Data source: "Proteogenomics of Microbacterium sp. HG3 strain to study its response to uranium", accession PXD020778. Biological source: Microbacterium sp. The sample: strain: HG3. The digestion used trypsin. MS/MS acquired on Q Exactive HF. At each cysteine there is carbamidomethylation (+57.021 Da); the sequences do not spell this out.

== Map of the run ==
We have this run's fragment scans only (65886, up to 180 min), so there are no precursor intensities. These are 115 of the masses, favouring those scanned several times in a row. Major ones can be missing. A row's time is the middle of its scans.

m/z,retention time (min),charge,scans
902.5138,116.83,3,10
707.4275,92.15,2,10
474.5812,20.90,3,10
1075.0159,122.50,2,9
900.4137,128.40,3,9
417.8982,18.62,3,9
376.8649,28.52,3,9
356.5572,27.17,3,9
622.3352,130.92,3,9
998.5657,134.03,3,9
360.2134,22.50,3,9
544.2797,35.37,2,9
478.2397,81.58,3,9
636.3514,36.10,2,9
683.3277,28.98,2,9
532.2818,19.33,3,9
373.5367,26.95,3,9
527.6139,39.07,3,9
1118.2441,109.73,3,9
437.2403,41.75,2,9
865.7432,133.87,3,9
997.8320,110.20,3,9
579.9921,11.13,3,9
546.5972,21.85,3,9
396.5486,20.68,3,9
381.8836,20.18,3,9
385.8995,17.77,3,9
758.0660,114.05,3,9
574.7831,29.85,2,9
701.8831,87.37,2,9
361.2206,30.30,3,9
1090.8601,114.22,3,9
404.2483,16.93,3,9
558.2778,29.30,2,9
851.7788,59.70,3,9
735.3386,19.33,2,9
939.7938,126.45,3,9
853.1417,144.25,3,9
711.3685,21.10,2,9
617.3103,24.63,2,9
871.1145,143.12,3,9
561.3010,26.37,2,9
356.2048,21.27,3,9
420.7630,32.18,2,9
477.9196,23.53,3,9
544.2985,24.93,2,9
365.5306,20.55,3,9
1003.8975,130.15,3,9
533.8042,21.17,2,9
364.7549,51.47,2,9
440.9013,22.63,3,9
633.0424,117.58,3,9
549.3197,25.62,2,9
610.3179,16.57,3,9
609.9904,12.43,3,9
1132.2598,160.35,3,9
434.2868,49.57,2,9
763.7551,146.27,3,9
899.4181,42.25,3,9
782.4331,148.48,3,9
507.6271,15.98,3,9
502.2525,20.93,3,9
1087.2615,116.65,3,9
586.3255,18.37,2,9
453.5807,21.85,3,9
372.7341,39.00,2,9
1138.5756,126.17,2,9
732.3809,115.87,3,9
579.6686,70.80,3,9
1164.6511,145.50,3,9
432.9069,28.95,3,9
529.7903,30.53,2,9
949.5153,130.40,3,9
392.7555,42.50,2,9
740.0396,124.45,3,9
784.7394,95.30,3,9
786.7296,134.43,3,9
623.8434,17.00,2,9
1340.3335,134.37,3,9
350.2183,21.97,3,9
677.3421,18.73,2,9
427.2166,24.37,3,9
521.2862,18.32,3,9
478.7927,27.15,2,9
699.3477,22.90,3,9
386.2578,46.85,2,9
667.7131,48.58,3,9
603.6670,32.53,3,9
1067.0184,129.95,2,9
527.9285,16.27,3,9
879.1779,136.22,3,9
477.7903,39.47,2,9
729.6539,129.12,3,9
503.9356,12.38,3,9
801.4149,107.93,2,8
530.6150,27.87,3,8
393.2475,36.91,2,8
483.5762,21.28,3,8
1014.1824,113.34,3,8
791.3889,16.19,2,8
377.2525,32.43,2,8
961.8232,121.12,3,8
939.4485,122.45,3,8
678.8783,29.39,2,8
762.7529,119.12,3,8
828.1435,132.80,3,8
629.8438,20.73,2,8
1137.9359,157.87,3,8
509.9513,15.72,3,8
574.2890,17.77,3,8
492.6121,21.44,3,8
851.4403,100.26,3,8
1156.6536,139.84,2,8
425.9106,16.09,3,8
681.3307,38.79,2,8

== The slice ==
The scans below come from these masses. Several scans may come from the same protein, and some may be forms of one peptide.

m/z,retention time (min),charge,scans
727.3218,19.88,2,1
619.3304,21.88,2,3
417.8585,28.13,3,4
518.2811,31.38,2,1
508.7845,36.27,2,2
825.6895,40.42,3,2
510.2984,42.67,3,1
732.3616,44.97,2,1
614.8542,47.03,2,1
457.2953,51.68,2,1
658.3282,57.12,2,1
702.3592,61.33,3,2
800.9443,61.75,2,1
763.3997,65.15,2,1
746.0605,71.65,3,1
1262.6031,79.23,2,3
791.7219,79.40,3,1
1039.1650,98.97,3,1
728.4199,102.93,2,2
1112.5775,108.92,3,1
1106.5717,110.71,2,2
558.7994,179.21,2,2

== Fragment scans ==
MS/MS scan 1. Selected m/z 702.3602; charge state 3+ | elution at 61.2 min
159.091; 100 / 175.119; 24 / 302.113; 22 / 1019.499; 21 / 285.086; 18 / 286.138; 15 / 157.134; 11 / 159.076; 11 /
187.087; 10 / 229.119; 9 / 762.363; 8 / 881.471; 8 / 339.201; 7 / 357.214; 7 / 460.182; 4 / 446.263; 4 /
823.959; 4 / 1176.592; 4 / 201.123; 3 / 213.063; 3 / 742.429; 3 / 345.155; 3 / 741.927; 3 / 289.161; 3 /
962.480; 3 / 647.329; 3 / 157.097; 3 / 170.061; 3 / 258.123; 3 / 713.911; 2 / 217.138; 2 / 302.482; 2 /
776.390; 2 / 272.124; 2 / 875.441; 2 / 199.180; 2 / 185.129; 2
Top candidate: none found

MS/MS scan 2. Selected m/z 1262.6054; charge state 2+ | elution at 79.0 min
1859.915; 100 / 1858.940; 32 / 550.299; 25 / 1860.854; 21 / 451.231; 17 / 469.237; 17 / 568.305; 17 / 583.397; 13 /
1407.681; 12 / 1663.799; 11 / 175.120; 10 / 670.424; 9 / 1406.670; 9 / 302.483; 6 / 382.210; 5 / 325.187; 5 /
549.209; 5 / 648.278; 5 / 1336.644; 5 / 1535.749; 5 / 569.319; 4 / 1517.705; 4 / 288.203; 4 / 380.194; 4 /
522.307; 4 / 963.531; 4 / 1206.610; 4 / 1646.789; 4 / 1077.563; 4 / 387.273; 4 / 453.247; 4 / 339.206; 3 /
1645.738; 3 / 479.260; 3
Top candidate: none found

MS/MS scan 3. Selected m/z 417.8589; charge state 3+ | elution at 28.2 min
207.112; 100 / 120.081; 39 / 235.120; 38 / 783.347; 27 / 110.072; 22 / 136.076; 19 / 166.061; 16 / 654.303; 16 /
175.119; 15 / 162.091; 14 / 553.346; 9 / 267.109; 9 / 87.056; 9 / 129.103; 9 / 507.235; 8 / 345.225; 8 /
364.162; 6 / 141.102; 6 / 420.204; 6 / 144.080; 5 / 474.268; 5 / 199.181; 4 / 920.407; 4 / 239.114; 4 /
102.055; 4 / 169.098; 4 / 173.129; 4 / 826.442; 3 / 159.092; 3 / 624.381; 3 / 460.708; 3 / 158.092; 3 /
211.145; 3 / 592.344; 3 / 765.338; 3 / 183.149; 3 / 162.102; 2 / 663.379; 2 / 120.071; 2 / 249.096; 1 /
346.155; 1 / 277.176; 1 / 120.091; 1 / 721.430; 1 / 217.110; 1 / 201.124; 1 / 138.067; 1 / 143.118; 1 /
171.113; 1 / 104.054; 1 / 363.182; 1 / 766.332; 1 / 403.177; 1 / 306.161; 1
Top candidate: SFPHEFSGGMR (strong, 90%)
Peaks accounted for: 207.112 [a2], 120.081 [immonium F], 235.120 [internal-PH], 783.347 [y7], 110.072 [immonium H], 654.303 [y6], 175.119 [y1], 267.109 [internal-HE], 507.235 [y5], 364.162 [b6-H2O 2+], 420.204 [y4], 920.407 [y8], 239.114 [internal-HE-CO], 102.055 [immonium E], 460.708 [y8 2+], 158.092 [y1-NH3], 765.338 [y7-H2O], 346.155 [y3-NH3], 104.054 [immonium M], 363.182 [y3], 403.177 [y4-NH3], 306.161 [y2]

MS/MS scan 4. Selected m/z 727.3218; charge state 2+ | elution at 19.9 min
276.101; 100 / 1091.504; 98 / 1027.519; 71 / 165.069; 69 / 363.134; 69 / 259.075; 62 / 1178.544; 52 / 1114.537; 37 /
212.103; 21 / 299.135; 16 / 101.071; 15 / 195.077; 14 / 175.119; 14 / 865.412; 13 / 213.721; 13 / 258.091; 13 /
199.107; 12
Top candidate: M[+15.9949]QSPETAEEM[+15.9949]LR (strong, 90%)
Peaks accounted for: 276.101 [b2], 1091.504 [y9], 363.134 [b3], 259.075 [b2-NH3], 1178.544 [y10], 1114.537 [y10-CH4SO], 212.103 [b2-CH4SO], 299.135 [b3-CH4SO], 101.071 [immonium Q], 175.119 [y1], 865.412 [y7], 258.091 [b2-H2O]

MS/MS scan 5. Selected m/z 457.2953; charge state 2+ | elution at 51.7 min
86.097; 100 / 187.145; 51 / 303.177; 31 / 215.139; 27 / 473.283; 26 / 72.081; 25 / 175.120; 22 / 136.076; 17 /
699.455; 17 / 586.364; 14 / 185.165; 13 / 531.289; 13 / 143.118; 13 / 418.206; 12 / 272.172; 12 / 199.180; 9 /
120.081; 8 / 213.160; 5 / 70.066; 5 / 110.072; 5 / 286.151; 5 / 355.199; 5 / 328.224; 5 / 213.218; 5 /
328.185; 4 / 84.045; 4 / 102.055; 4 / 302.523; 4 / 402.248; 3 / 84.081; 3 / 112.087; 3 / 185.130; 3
Top candidate: TLLIAVAGR (very strong, 99%)
Peaks accounted for: 86.097 [immonium L/I], 187.145 [a2], 303.177 [y3], 215.139 [b2], 473.283 [y5], 72.081 [immonium V], 175.120 [y1], 699.455 [y7], 586.364 [y6], 286.151 [y3-NH3], 328.224 [b3], 402.248 [y4], 112.087 [immonium R-NH3], 185.130 [internal-IA]

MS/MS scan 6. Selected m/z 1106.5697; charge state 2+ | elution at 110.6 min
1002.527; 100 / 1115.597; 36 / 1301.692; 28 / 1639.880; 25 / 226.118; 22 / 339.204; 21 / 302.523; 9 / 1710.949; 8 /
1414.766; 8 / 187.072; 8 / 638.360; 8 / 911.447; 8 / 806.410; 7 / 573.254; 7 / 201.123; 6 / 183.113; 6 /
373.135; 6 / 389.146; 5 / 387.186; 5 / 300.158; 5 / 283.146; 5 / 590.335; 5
Top candidate: LSADADPQLWIPVTDSLGWK (strong, 90%)
Peaks accounted for: 1002.527 [y9], 1115.597 [y10], 1301.692 [y11], 1639.880 [y14], 226.118 [internal-PQ], 339.204 [internal-PQL], 1414.766 [y12], 187.072 [internal-AD], 911.447 [b9], 806.410 [y7], 573.254 [b6], 201.123 [b2], 183.113 [b2-H2O], 373.135 [internal-ADAD], 387.186 [b4], 590.335 [y5]

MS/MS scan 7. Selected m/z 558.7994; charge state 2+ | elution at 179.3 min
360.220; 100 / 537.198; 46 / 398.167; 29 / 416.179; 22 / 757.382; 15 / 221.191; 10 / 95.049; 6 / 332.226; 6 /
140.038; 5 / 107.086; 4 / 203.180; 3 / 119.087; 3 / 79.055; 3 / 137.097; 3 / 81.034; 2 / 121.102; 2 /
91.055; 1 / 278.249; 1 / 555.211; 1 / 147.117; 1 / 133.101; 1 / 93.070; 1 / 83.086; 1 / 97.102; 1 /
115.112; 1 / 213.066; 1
Top candidate: KTPETAEAAAK (weak, 40%)
Peaks accounted for: 360.220 [y4], 757.382 [b7]

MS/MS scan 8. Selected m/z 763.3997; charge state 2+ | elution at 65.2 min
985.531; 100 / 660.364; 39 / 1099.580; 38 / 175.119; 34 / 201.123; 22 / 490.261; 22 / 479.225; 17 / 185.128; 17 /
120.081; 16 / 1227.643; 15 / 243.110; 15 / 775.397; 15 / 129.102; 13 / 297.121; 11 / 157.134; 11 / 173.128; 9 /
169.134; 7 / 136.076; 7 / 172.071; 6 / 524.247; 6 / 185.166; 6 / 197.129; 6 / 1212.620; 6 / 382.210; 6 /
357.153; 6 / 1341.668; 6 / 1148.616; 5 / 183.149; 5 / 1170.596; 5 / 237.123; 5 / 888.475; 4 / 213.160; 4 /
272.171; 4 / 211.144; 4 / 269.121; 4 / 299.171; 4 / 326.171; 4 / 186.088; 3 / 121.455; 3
Top candidate: LANGANPLDGLSIDR (weak, 50%); or LANGANPLDGISIDR (weak, 50%)
Leucine and isoleucine cannot be told apart here.
Fragments explained for the leading candidate: 985.531 [y9], 660.364 [y6], 1099.580 [y10], 175.119 [y1], 201.123 [internal-LS], 490.261 [y4], 185.128 [b2], 1227.643 [y12], 243.110 [internal-ANG], 775.397 [y7], 157.134 [a2], 173.128 [internal-LS-CO], 172.071 [internal-NG], 524.247 [b6-NH3], 357.153 [internal-NGAN], 1341.668 [y13], 183.149 [internal-PL-CO], 1170.596 [y11], 888.475 [y8], 211.144 [internal-PL], 299.171 [b3], 326.171 [internal-PLD], 186.088 [internal-AN]

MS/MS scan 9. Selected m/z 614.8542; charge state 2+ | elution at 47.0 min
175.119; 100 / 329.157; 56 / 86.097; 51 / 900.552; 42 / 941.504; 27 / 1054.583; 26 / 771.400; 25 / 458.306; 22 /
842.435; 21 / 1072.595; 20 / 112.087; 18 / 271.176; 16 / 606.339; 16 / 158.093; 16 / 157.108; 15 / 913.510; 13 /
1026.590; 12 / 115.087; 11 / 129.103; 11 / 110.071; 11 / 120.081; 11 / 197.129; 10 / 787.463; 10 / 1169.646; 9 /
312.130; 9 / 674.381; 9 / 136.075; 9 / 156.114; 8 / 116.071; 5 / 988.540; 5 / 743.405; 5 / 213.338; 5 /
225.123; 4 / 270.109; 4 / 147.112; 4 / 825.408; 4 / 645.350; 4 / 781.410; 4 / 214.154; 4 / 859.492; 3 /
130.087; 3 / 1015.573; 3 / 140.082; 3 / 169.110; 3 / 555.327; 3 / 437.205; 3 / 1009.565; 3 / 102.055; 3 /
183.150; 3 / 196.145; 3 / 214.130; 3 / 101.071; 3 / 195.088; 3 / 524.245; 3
Top candidate: RGDLLSEAVLR (very strong, 99%)
Peaks accounted for: 175.119 [y1], 329.157 [b3], 86.097 [immonium L/I], 900.552 [y8], 941.504 [b9], 1054.583 [b10], 771.400 [b7], 458.306 [y4], 842.435 [b8], 1072.595 [y10], 112.087 [immonium R-NH3], 271.176 [y2-NH3], 606.339 [prec-NH3 2+], 158.093 [y1-NH3], 157.108 [y1-H2O], 913.510 [a9], 1026.590 [a10], 787.463 [y7], 312.130 [b3-NH3], 674.381 [y6], 743.405 [a7], 825.408 [b8-NH3], 1015.573 [y9], 555.327 [b5], 102.055 [immonium E], 214.130 [b2]

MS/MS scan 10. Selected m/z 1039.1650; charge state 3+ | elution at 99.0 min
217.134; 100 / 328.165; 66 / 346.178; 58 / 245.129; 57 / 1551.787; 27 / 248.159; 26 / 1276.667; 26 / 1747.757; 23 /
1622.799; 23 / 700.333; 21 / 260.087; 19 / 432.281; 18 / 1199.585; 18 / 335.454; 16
Top candidate: DGSPFTLGVMDQLMAFQNDDDKKEAITK selected as M+1 (weak, 55%)
Peaks accounted for: 328.165 [internal-PFT-H2O], 346.178 [internal-PFT], 248.159 [y2], 1622.799 [y14], 700.333 [b7-H2O], 260.087 [b3], 432.281 [y4]

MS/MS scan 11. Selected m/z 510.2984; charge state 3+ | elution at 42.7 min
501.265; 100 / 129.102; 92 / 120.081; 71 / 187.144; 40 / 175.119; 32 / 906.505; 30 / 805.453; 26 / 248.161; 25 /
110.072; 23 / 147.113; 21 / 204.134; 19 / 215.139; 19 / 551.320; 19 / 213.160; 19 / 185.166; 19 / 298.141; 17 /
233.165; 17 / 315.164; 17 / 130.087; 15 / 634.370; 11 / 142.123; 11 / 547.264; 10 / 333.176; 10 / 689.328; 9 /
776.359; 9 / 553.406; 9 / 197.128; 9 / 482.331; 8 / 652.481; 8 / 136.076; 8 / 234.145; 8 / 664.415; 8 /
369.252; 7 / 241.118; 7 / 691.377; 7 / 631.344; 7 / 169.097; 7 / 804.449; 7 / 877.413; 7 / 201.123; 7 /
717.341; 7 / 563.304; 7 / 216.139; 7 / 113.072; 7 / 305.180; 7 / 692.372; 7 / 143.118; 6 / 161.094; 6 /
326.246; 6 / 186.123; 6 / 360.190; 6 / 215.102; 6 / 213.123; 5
Top candidate: VKVLLVTSGMPAEGK (very strong, 99%)
Peaks accounted for: 501.265 [y5], 129.102 [y1-H2O], 147.113 [y1], 204.134 [y2], 298.141 [internal-PAE], 315.164 [y3-H2O], 130.087 [y1-NH3], 333.176 [y3], 689.328 [y7], 776.359 [y8], 553.406 [b5], 652.481 [b6], 877.413 [y9], 186.123 [y2-H2O]

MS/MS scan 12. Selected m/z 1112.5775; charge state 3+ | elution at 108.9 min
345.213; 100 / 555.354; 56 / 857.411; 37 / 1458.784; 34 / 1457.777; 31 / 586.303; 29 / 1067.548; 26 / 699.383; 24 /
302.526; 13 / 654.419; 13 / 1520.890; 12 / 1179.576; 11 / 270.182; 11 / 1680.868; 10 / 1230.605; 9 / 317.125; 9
Top candidate: IGMQVGLPPTVGQIEENNPDLDYSIVPIPTK selected as M+1 (very weak, 20%); or IGMQVGLPPTVGQIEEN[+0.9840]NPDLDYSIVPIPTK (very weak, 20%); or IGMQVGLPPTVGQIEENN[+0.9840]PDLDYSIVPIPTK (very weak, 15%)
Either deamidation, or the instrument picked a heavier isotope.
Fragments explained for the leading candidate: 345.213 [y3], 555.354 [y5], 1458.784 [y13 13C], 1457.777 [y13], 586.303 [b6], 699.383 [b7], 654.419 [y6], 270.182 [internal-VGL], 317.125 [internal-GMQ]

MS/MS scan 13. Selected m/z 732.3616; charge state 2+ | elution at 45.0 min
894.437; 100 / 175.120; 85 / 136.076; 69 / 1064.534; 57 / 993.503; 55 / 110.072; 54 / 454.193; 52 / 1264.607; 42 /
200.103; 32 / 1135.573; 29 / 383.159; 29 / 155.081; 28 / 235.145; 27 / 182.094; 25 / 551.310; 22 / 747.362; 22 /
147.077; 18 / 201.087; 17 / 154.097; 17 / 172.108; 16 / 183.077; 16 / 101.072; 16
Top candidate: QAEAAVFAAEATER (very strong, 99%)
Peaks accounted for: 894.437 [y8], 175.120 [y1], 1064.534 [y10], 993.503 [y9], 454.193 [b5-NH3], 1264.607 [y12], 200.103 [b2], 1135.573 [y11], 383.159 [b4-NH3], 182.094 [b2-H2O], 747.362 [y7], 201.087 [internal-AE], 172.108 [a2], 183.077 [b2-NH3], 101.072 [a1]

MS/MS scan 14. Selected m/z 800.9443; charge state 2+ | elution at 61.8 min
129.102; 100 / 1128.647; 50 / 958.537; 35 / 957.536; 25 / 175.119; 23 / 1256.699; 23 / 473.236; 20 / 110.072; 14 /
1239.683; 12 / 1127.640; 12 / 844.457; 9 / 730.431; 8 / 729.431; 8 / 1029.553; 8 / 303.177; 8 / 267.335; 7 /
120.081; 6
Top candidate: TDKQGIIDIALEGAR selected as M+1 (strong, 90%)
Peaks accounted for: 1128.647 [y11 13C], 958.537 [y9 13C], 957.536 [y9], 175.119 [y1], 473.236 [b4], 1127.640 [y11], 844.457 [y8], 730.431 [y7 13C], 729.431 [y7], 303.177 [y3]

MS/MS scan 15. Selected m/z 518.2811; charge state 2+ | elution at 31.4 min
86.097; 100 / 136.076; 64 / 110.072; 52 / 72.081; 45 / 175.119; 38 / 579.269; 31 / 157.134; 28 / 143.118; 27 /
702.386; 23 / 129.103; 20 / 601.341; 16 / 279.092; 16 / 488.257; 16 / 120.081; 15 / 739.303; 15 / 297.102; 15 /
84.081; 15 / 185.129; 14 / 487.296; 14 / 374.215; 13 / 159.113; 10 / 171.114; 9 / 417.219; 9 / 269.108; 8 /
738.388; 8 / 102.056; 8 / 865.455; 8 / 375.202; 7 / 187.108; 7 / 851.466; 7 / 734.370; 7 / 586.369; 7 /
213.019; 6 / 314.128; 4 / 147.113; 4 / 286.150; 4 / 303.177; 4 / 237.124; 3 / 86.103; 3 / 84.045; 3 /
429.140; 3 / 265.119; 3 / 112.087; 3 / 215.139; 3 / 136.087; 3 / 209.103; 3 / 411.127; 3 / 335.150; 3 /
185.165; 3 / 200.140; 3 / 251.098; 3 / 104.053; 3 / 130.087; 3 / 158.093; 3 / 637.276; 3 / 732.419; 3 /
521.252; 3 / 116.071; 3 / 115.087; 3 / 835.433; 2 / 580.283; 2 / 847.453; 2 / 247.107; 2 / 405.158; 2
Top candidate: GLYTLANQR (very strong, 99%)
Peaks accounted for: 86.097 [immonium L/I], 136.076 [immonium Y], 175.119 [y1], 157.134 [internal-LA-CO], 143.118 [a2], 702.386 [y6], 601.341 [y5], 488.257 [y4], 185.129 [internal-LA], 171.114 [b2], 417.219 [y3], 865.455 [y7], 286.150 [y2-NH3], 303.177 [y2], 237.124 [internal-YT-CO], 84.045 [immonium Q-NH3], 265.119 [internal-YT], 112.087 [immonium R-NH3], 215.139 [internal-TL], 158.093 [y1-NH3], 847.453 [y7-H2O], 247.107 [internal-YT-H2O]

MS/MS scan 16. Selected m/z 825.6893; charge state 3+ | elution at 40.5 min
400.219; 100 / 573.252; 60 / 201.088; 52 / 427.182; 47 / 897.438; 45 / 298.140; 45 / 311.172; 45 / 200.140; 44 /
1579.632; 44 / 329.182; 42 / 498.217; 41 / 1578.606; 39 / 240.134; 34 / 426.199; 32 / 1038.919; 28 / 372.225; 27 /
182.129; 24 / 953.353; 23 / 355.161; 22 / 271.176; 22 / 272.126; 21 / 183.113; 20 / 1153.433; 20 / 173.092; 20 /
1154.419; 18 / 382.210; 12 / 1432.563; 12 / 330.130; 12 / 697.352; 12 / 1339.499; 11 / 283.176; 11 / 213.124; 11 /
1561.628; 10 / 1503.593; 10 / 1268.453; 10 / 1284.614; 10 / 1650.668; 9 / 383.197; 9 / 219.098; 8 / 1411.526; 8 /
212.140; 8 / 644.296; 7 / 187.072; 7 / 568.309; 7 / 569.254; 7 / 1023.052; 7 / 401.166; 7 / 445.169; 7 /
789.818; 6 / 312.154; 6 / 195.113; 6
Top candidate: KAEAPAEEAPAAADAEAAEAPAADAE with a potassium ion in place of a proton (+37.956 Da) (unlocalised) (strong, 90%)
Peaks accounted for: 400.219 [b4], 573.252 [y6], 201.088 [y2-H2O], 427.182 [internal-PAEE], 897.438 [b9], 298.140 [internal-EAP], 311.172 [b3-H2O], 200.140 [b2], 329.182 [b3], 498.217 [internal-PAEEA], 1578.606 [y17], 240.134 [b5-H2O 2+], 426.199 [internal-PAAAD], 372.225 [a4], 182.129 [b2-H2O], 953.353 [y10], 355.161 [internal-PAAD], 272.126 [internal-AEA], 183.113 [b2-NH3], 1153.433 [y12], 382.210 [b4-H2O], 330.130 [internal-AEE], 697.352 [b7], 1339.499 [y14], 1268.453 [y13], 383.197 [b4-NH3], 219.098 [y2], 644.296 [y7], 187.072 [internal-AD], 568.309 [b6], 401.166 [internal-AEEA], 312.154 [b3-NH3]

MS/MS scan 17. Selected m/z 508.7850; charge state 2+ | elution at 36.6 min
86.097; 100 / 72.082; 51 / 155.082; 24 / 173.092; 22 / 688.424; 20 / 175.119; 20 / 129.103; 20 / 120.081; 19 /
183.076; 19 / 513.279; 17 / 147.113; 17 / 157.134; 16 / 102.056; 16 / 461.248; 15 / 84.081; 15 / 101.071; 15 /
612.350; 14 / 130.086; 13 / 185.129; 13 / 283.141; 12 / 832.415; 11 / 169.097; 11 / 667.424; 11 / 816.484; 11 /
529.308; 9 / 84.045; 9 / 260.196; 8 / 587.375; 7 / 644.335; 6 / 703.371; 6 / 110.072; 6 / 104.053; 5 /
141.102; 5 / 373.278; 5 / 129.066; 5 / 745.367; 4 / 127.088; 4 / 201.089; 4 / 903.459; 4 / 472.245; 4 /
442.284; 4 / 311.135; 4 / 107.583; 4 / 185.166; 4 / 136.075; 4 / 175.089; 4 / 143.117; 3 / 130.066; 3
Top candidate: EAGATDVLLK (very strong, 99%)
Peaks accounted for: 86.097 [immonium L/I], 72.082 [immonium V], 173.092 [a2], 688.424 [y6], 129.103 [y1-H2O], 183.076 [b2-H2O], 147.113 [y1], 102.056 [a1], 84.081 [immonium K-NH3], 101.071 [internal-AG-CO], 130.086 [y1-NH3], 816.484 [y8], 84.045 [immonium E-H2O], 260.196 [y2], 587.375 [y5], 373.278 [y3], 129.066 [internal-AG], 201.089 [b2], 311.135 [b4-H2O]
Probable second peptide in the scan: RIAGDVPAVDSPIGR (3+, m/z 508.28): 175.119 [y1], 513.279 [b5], 529.308 [y5], 612.350 [b6], 644.335 [y6]

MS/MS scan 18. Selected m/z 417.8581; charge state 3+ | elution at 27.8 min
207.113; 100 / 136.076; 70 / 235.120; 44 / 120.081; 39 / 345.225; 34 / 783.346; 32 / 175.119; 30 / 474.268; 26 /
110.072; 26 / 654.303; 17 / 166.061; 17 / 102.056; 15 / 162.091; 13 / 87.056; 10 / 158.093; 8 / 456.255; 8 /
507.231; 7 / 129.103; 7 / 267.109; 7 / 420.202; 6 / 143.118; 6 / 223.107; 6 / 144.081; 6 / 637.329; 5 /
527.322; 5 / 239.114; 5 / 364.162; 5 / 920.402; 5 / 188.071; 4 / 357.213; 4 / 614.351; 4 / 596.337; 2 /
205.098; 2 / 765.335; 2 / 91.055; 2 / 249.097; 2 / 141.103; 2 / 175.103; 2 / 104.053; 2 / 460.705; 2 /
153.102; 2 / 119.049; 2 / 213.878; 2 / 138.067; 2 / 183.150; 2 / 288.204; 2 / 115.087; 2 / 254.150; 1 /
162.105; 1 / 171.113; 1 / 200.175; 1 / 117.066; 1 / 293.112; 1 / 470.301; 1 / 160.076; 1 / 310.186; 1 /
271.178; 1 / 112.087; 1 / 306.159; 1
Same precursor as scan 3 and at about the same time. Shared peaks include scan 3's y1, y2, y4, y5, y6, y7, y8 and y8 2+.
Top candidate: SFPHEFSGGMR (strong, 90%)
Peaks accounted for: 207.113 [a2], 235.120 [internal-PH], 120.081 [immonium F], 783.346 [y7], 175.119 [y1], 110.072 [immonium H], 654.303 [y6], 102.056 [immonium E], 158.093 [y1-NH3], 507.231 [y5], 267.109 [internal-HE], 420.202 [y4], 239.114 [internal-HE-CO], 364.162 [b6-H2O 2+], 920.402 [y8], 765.335 [y7-H2O], 249.097 [internal-HE-H2O], 104.053 [immonium M], 460.705 [y8 2+], 112.087 [immonium R-NH3], 306.159 [y2]
Probable second peptide in the scan: KVEIGSYEGLR (3+, m/z 417.56): 288.204 [y2], 345.225 [y3], 357.213 [b3], 470.301 [b4], 474.268 [y4], 527.322 [b5], 614.351 [b6], 637.329 [y5]

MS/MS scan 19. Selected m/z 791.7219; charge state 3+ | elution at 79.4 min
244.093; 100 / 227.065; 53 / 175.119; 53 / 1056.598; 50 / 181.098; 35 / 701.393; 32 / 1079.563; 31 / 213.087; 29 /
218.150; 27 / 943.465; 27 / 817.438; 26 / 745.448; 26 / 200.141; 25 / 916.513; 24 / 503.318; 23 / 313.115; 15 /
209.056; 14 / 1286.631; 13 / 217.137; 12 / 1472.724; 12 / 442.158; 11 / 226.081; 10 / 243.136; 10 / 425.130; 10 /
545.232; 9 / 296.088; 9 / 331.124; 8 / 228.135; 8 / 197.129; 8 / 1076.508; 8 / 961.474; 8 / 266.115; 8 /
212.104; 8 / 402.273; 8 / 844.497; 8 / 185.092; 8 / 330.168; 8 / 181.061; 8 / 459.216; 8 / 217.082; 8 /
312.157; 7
Top candidate: DQSEIEAKWDDPDVEITAIAK (very strong, 99%)
Peaks accounted for: 244.093 [b2], 227.065 [b2-NH3], 1056.598 [y10], 213.087 [internal-DP], 218.150 [y2], 745.448 [y7], 200.141 [y2-H2O], 503.318 [y5], 313.115 [b3-H2O], 1286.631 [y12], 1472.724 [y13], 442.158 [b4-H2O], 226.081 [b2-H2O], 243.136 [internal-EI], 545.232 [internal-KWDD], 331.124 [b3], 402.273 [y4], 844.497 [y8], 185.092 [internal-DP-CO], 330.168 [internal-SEI], 217.082 [internal-SE], 312.157 [internal-PDV]

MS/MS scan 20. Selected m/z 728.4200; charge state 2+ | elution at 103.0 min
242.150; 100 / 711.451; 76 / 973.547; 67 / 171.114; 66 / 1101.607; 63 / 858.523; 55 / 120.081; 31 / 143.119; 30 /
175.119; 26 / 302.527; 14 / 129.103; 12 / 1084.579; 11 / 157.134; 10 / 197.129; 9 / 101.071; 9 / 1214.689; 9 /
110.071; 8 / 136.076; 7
Top candidate: GLALQDFPALAALR (very strong, 99%)
Peaks accounted for: 242.150 [b3], 711.451 [y7], 973.547 [y9], 171.114 [b2], 1101.607 [y10], 858.523 [y8], 120.081 [immonium F], 143.119 [a2], 175.119 [y1], 1084.579 [y10-NH3], 101.071 [immonium Q], 1214.689 [y11]

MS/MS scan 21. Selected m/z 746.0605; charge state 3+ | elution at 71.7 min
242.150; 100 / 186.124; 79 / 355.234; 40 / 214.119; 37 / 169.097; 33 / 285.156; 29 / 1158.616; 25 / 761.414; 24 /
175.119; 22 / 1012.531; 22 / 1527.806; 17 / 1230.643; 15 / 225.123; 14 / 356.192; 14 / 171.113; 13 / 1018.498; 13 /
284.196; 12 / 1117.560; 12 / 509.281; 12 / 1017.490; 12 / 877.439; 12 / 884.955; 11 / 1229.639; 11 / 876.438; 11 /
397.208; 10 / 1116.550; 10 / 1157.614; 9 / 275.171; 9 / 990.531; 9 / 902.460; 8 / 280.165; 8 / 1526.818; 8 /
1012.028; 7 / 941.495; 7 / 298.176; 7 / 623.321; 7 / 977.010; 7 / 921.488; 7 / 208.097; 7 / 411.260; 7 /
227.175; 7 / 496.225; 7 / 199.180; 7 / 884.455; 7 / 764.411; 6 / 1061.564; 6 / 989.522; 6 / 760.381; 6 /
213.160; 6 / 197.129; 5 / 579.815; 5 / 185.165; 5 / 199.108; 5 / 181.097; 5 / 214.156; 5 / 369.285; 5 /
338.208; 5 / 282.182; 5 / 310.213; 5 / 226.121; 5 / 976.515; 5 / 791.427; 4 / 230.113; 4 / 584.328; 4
Top candidate: NVAAIADEIEDRLIESGHKR (strong, 90%)
Peaks accounted for: 186.124 [a2], 214.119 [b2], 285.156 [b3], 175.119 [y1], 356.192 [b4], 884.955 [y15 2+ 13C], 1012.028 [y18 2+], 977.010 [y17 2+ 13C], 884.455 [y15 2+], 1061.564 [y19 2+], 976.515 [y17 2+], 791.427 [y13 2+], 584.328 [y5]
Probable second peptide in the scan: LQLLGIAPTVIVDAAHNPHGAK (3+, m/z 745.76): 242.150 [b2], 275.171 [y3], 355.234 [b3], 509.281 [y5], 623.321 [y6], 760.381 [y7], 902.460 [y9], 1017.490 [y10], 1116.550 [y11], 1229.639 [y12]

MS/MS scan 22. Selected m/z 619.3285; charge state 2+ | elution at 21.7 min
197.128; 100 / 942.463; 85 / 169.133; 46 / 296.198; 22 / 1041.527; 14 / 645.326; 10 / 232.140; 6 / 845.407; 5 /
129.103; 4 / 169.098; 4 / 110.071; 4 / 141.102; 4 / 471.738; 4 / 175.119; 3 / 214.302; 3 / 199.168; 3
Top candidate: PVVPAEGGAVEGR (very strong, 99%)
Peaks accounted for: 197.128 [b2], 942.463 [y10], 169.133 [a2], 296.198 [b3], 1041.527 [y11], 645.326 [y7], 232.140 [y2], 845.407 [y9], 169.098 [internal-PA], 141.102 [internal-PA-CO], 471.738 [y10 2+], 175.119 [y1]

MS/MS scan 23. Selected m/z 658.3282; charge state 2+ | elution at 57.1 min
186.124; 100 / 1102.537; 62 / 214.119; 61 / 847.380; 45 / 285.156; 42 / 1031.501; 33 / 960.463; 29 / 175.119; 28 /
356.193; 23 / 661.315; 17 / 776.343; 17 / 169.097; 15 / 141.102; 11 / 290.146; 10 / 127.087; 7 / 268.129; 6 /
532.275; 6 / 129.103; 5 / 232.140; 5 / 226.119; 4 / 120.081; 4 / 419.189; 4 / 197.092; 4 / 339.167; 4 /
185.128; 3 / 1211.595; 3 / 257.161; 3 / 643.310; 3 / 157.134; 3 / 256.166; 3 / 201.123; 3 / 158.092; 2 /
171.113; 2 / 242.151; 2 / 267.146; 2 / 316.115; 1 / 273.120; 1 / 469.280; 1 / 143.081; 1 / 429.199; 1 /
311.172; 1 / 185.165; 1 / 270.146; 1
Relative to scan 21, this peptide measures about 920.52 Da lighter. The peaks in common include that scan's b2, b3, b4 and y1.
Top candidate: NVAAIADEIEDR (very strong, 99%)
Peaks accounted for: 186.124 [a2], 1102.537 [y10], 214.119 [b2], 847.380 [y7], 285.156 [b3], 1031.501 [y9], 960.463 [y8], 175.119 [y1], 356.193 [b4], 661.315 [y5], 776.343 [y6], 290.146 [y2], 268.129 [b3-NH3], 532.275 [y4], 419.189 [y3], 197.092 [b2-NH3], 339.167 [b4-NH3], 185.128 [internal-AI], 257.161 [a3], 643.310 [y5-H2O], 157.134 [internal-AI-CO], 256.166 [internal-AAI], 158.092 [y1-NH3], 171.113 [internal-VA], 242.151 [internal-VAA], 267.146 [b3-H2O], 316.115 [internal-ADE], 273.120 [y2-NH3], 469.280 [b5], 143.081 [internal-AA], 429.199 [internal-IADE]

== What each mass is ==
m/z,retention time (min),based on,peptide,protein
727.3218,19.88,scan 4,M[+15.9949]QSPETAEEM[+15.9949]LR,rsfS
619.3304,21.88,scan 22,PVVPAEGGAVEGR,-
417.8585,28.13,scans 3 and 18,SFPHEFSGGMR,-
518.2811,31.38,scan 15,GLYTLANQR,-
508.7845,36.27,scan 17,EAGATDVLLK,-
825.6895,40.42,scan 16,"KAEAPAEEAPAAADAEAAEAPAADAE and a potassium ion in place of a proton (+37.956 Da), position not fixed by the fragments",-
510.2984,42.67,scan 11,VKVLLVTSGMPAEGK,-
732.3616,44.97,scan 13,QAEAAVFAAEATER,-
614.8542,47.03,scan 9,RGDLLSEAVLR,-
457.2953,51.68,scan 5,TLLIAVAGR,-
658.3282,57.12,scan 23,NVAAIADEIEDR,rsfS
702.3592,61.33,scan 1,unknown,-
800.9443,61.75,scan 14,TDKQGIIDIALEGAR selected as M+1,leuA
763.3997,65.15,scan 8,LANGANPLDGLSIDR (I or L uncertain),-
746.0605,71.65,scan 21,NVAAIADEIEDRLIESGHKR,rsfS
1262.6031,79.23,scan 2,unknown,-
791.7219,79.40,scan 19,DQSEIEAKWDDPDVEITAIAK,-
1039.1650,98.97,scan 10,DGSPFTLGVMDQLMAFQNDDDKKEAITK selected as M+1 (uncertain),"Solute-binding protein (A0A4Y4B0A1), if the peptide is right"
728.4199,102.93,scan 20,GLALQDFPALAALR,-
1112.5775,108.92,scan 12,IGMQVGLPPTVGQIEENNPDLDYSIVPIPTK selected as M+1 (only a guess),"Solute-binding protein (A0A4Y4B0A1), if the peptide is right"
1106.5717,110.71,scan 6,LSADADPQLWIPVTDSLGWK,-
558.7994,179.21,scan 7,KTPETAEAAAK (only a guess),-

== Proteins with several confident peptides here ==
- Scans 4, 21 and 23: 3 peptides of Ribosomal silencing factor RsfS (rsfS, A0AAD4A045, Microbacterium maritypicum). These scans cover residues 1-12 and 51-70 of its 126 residues.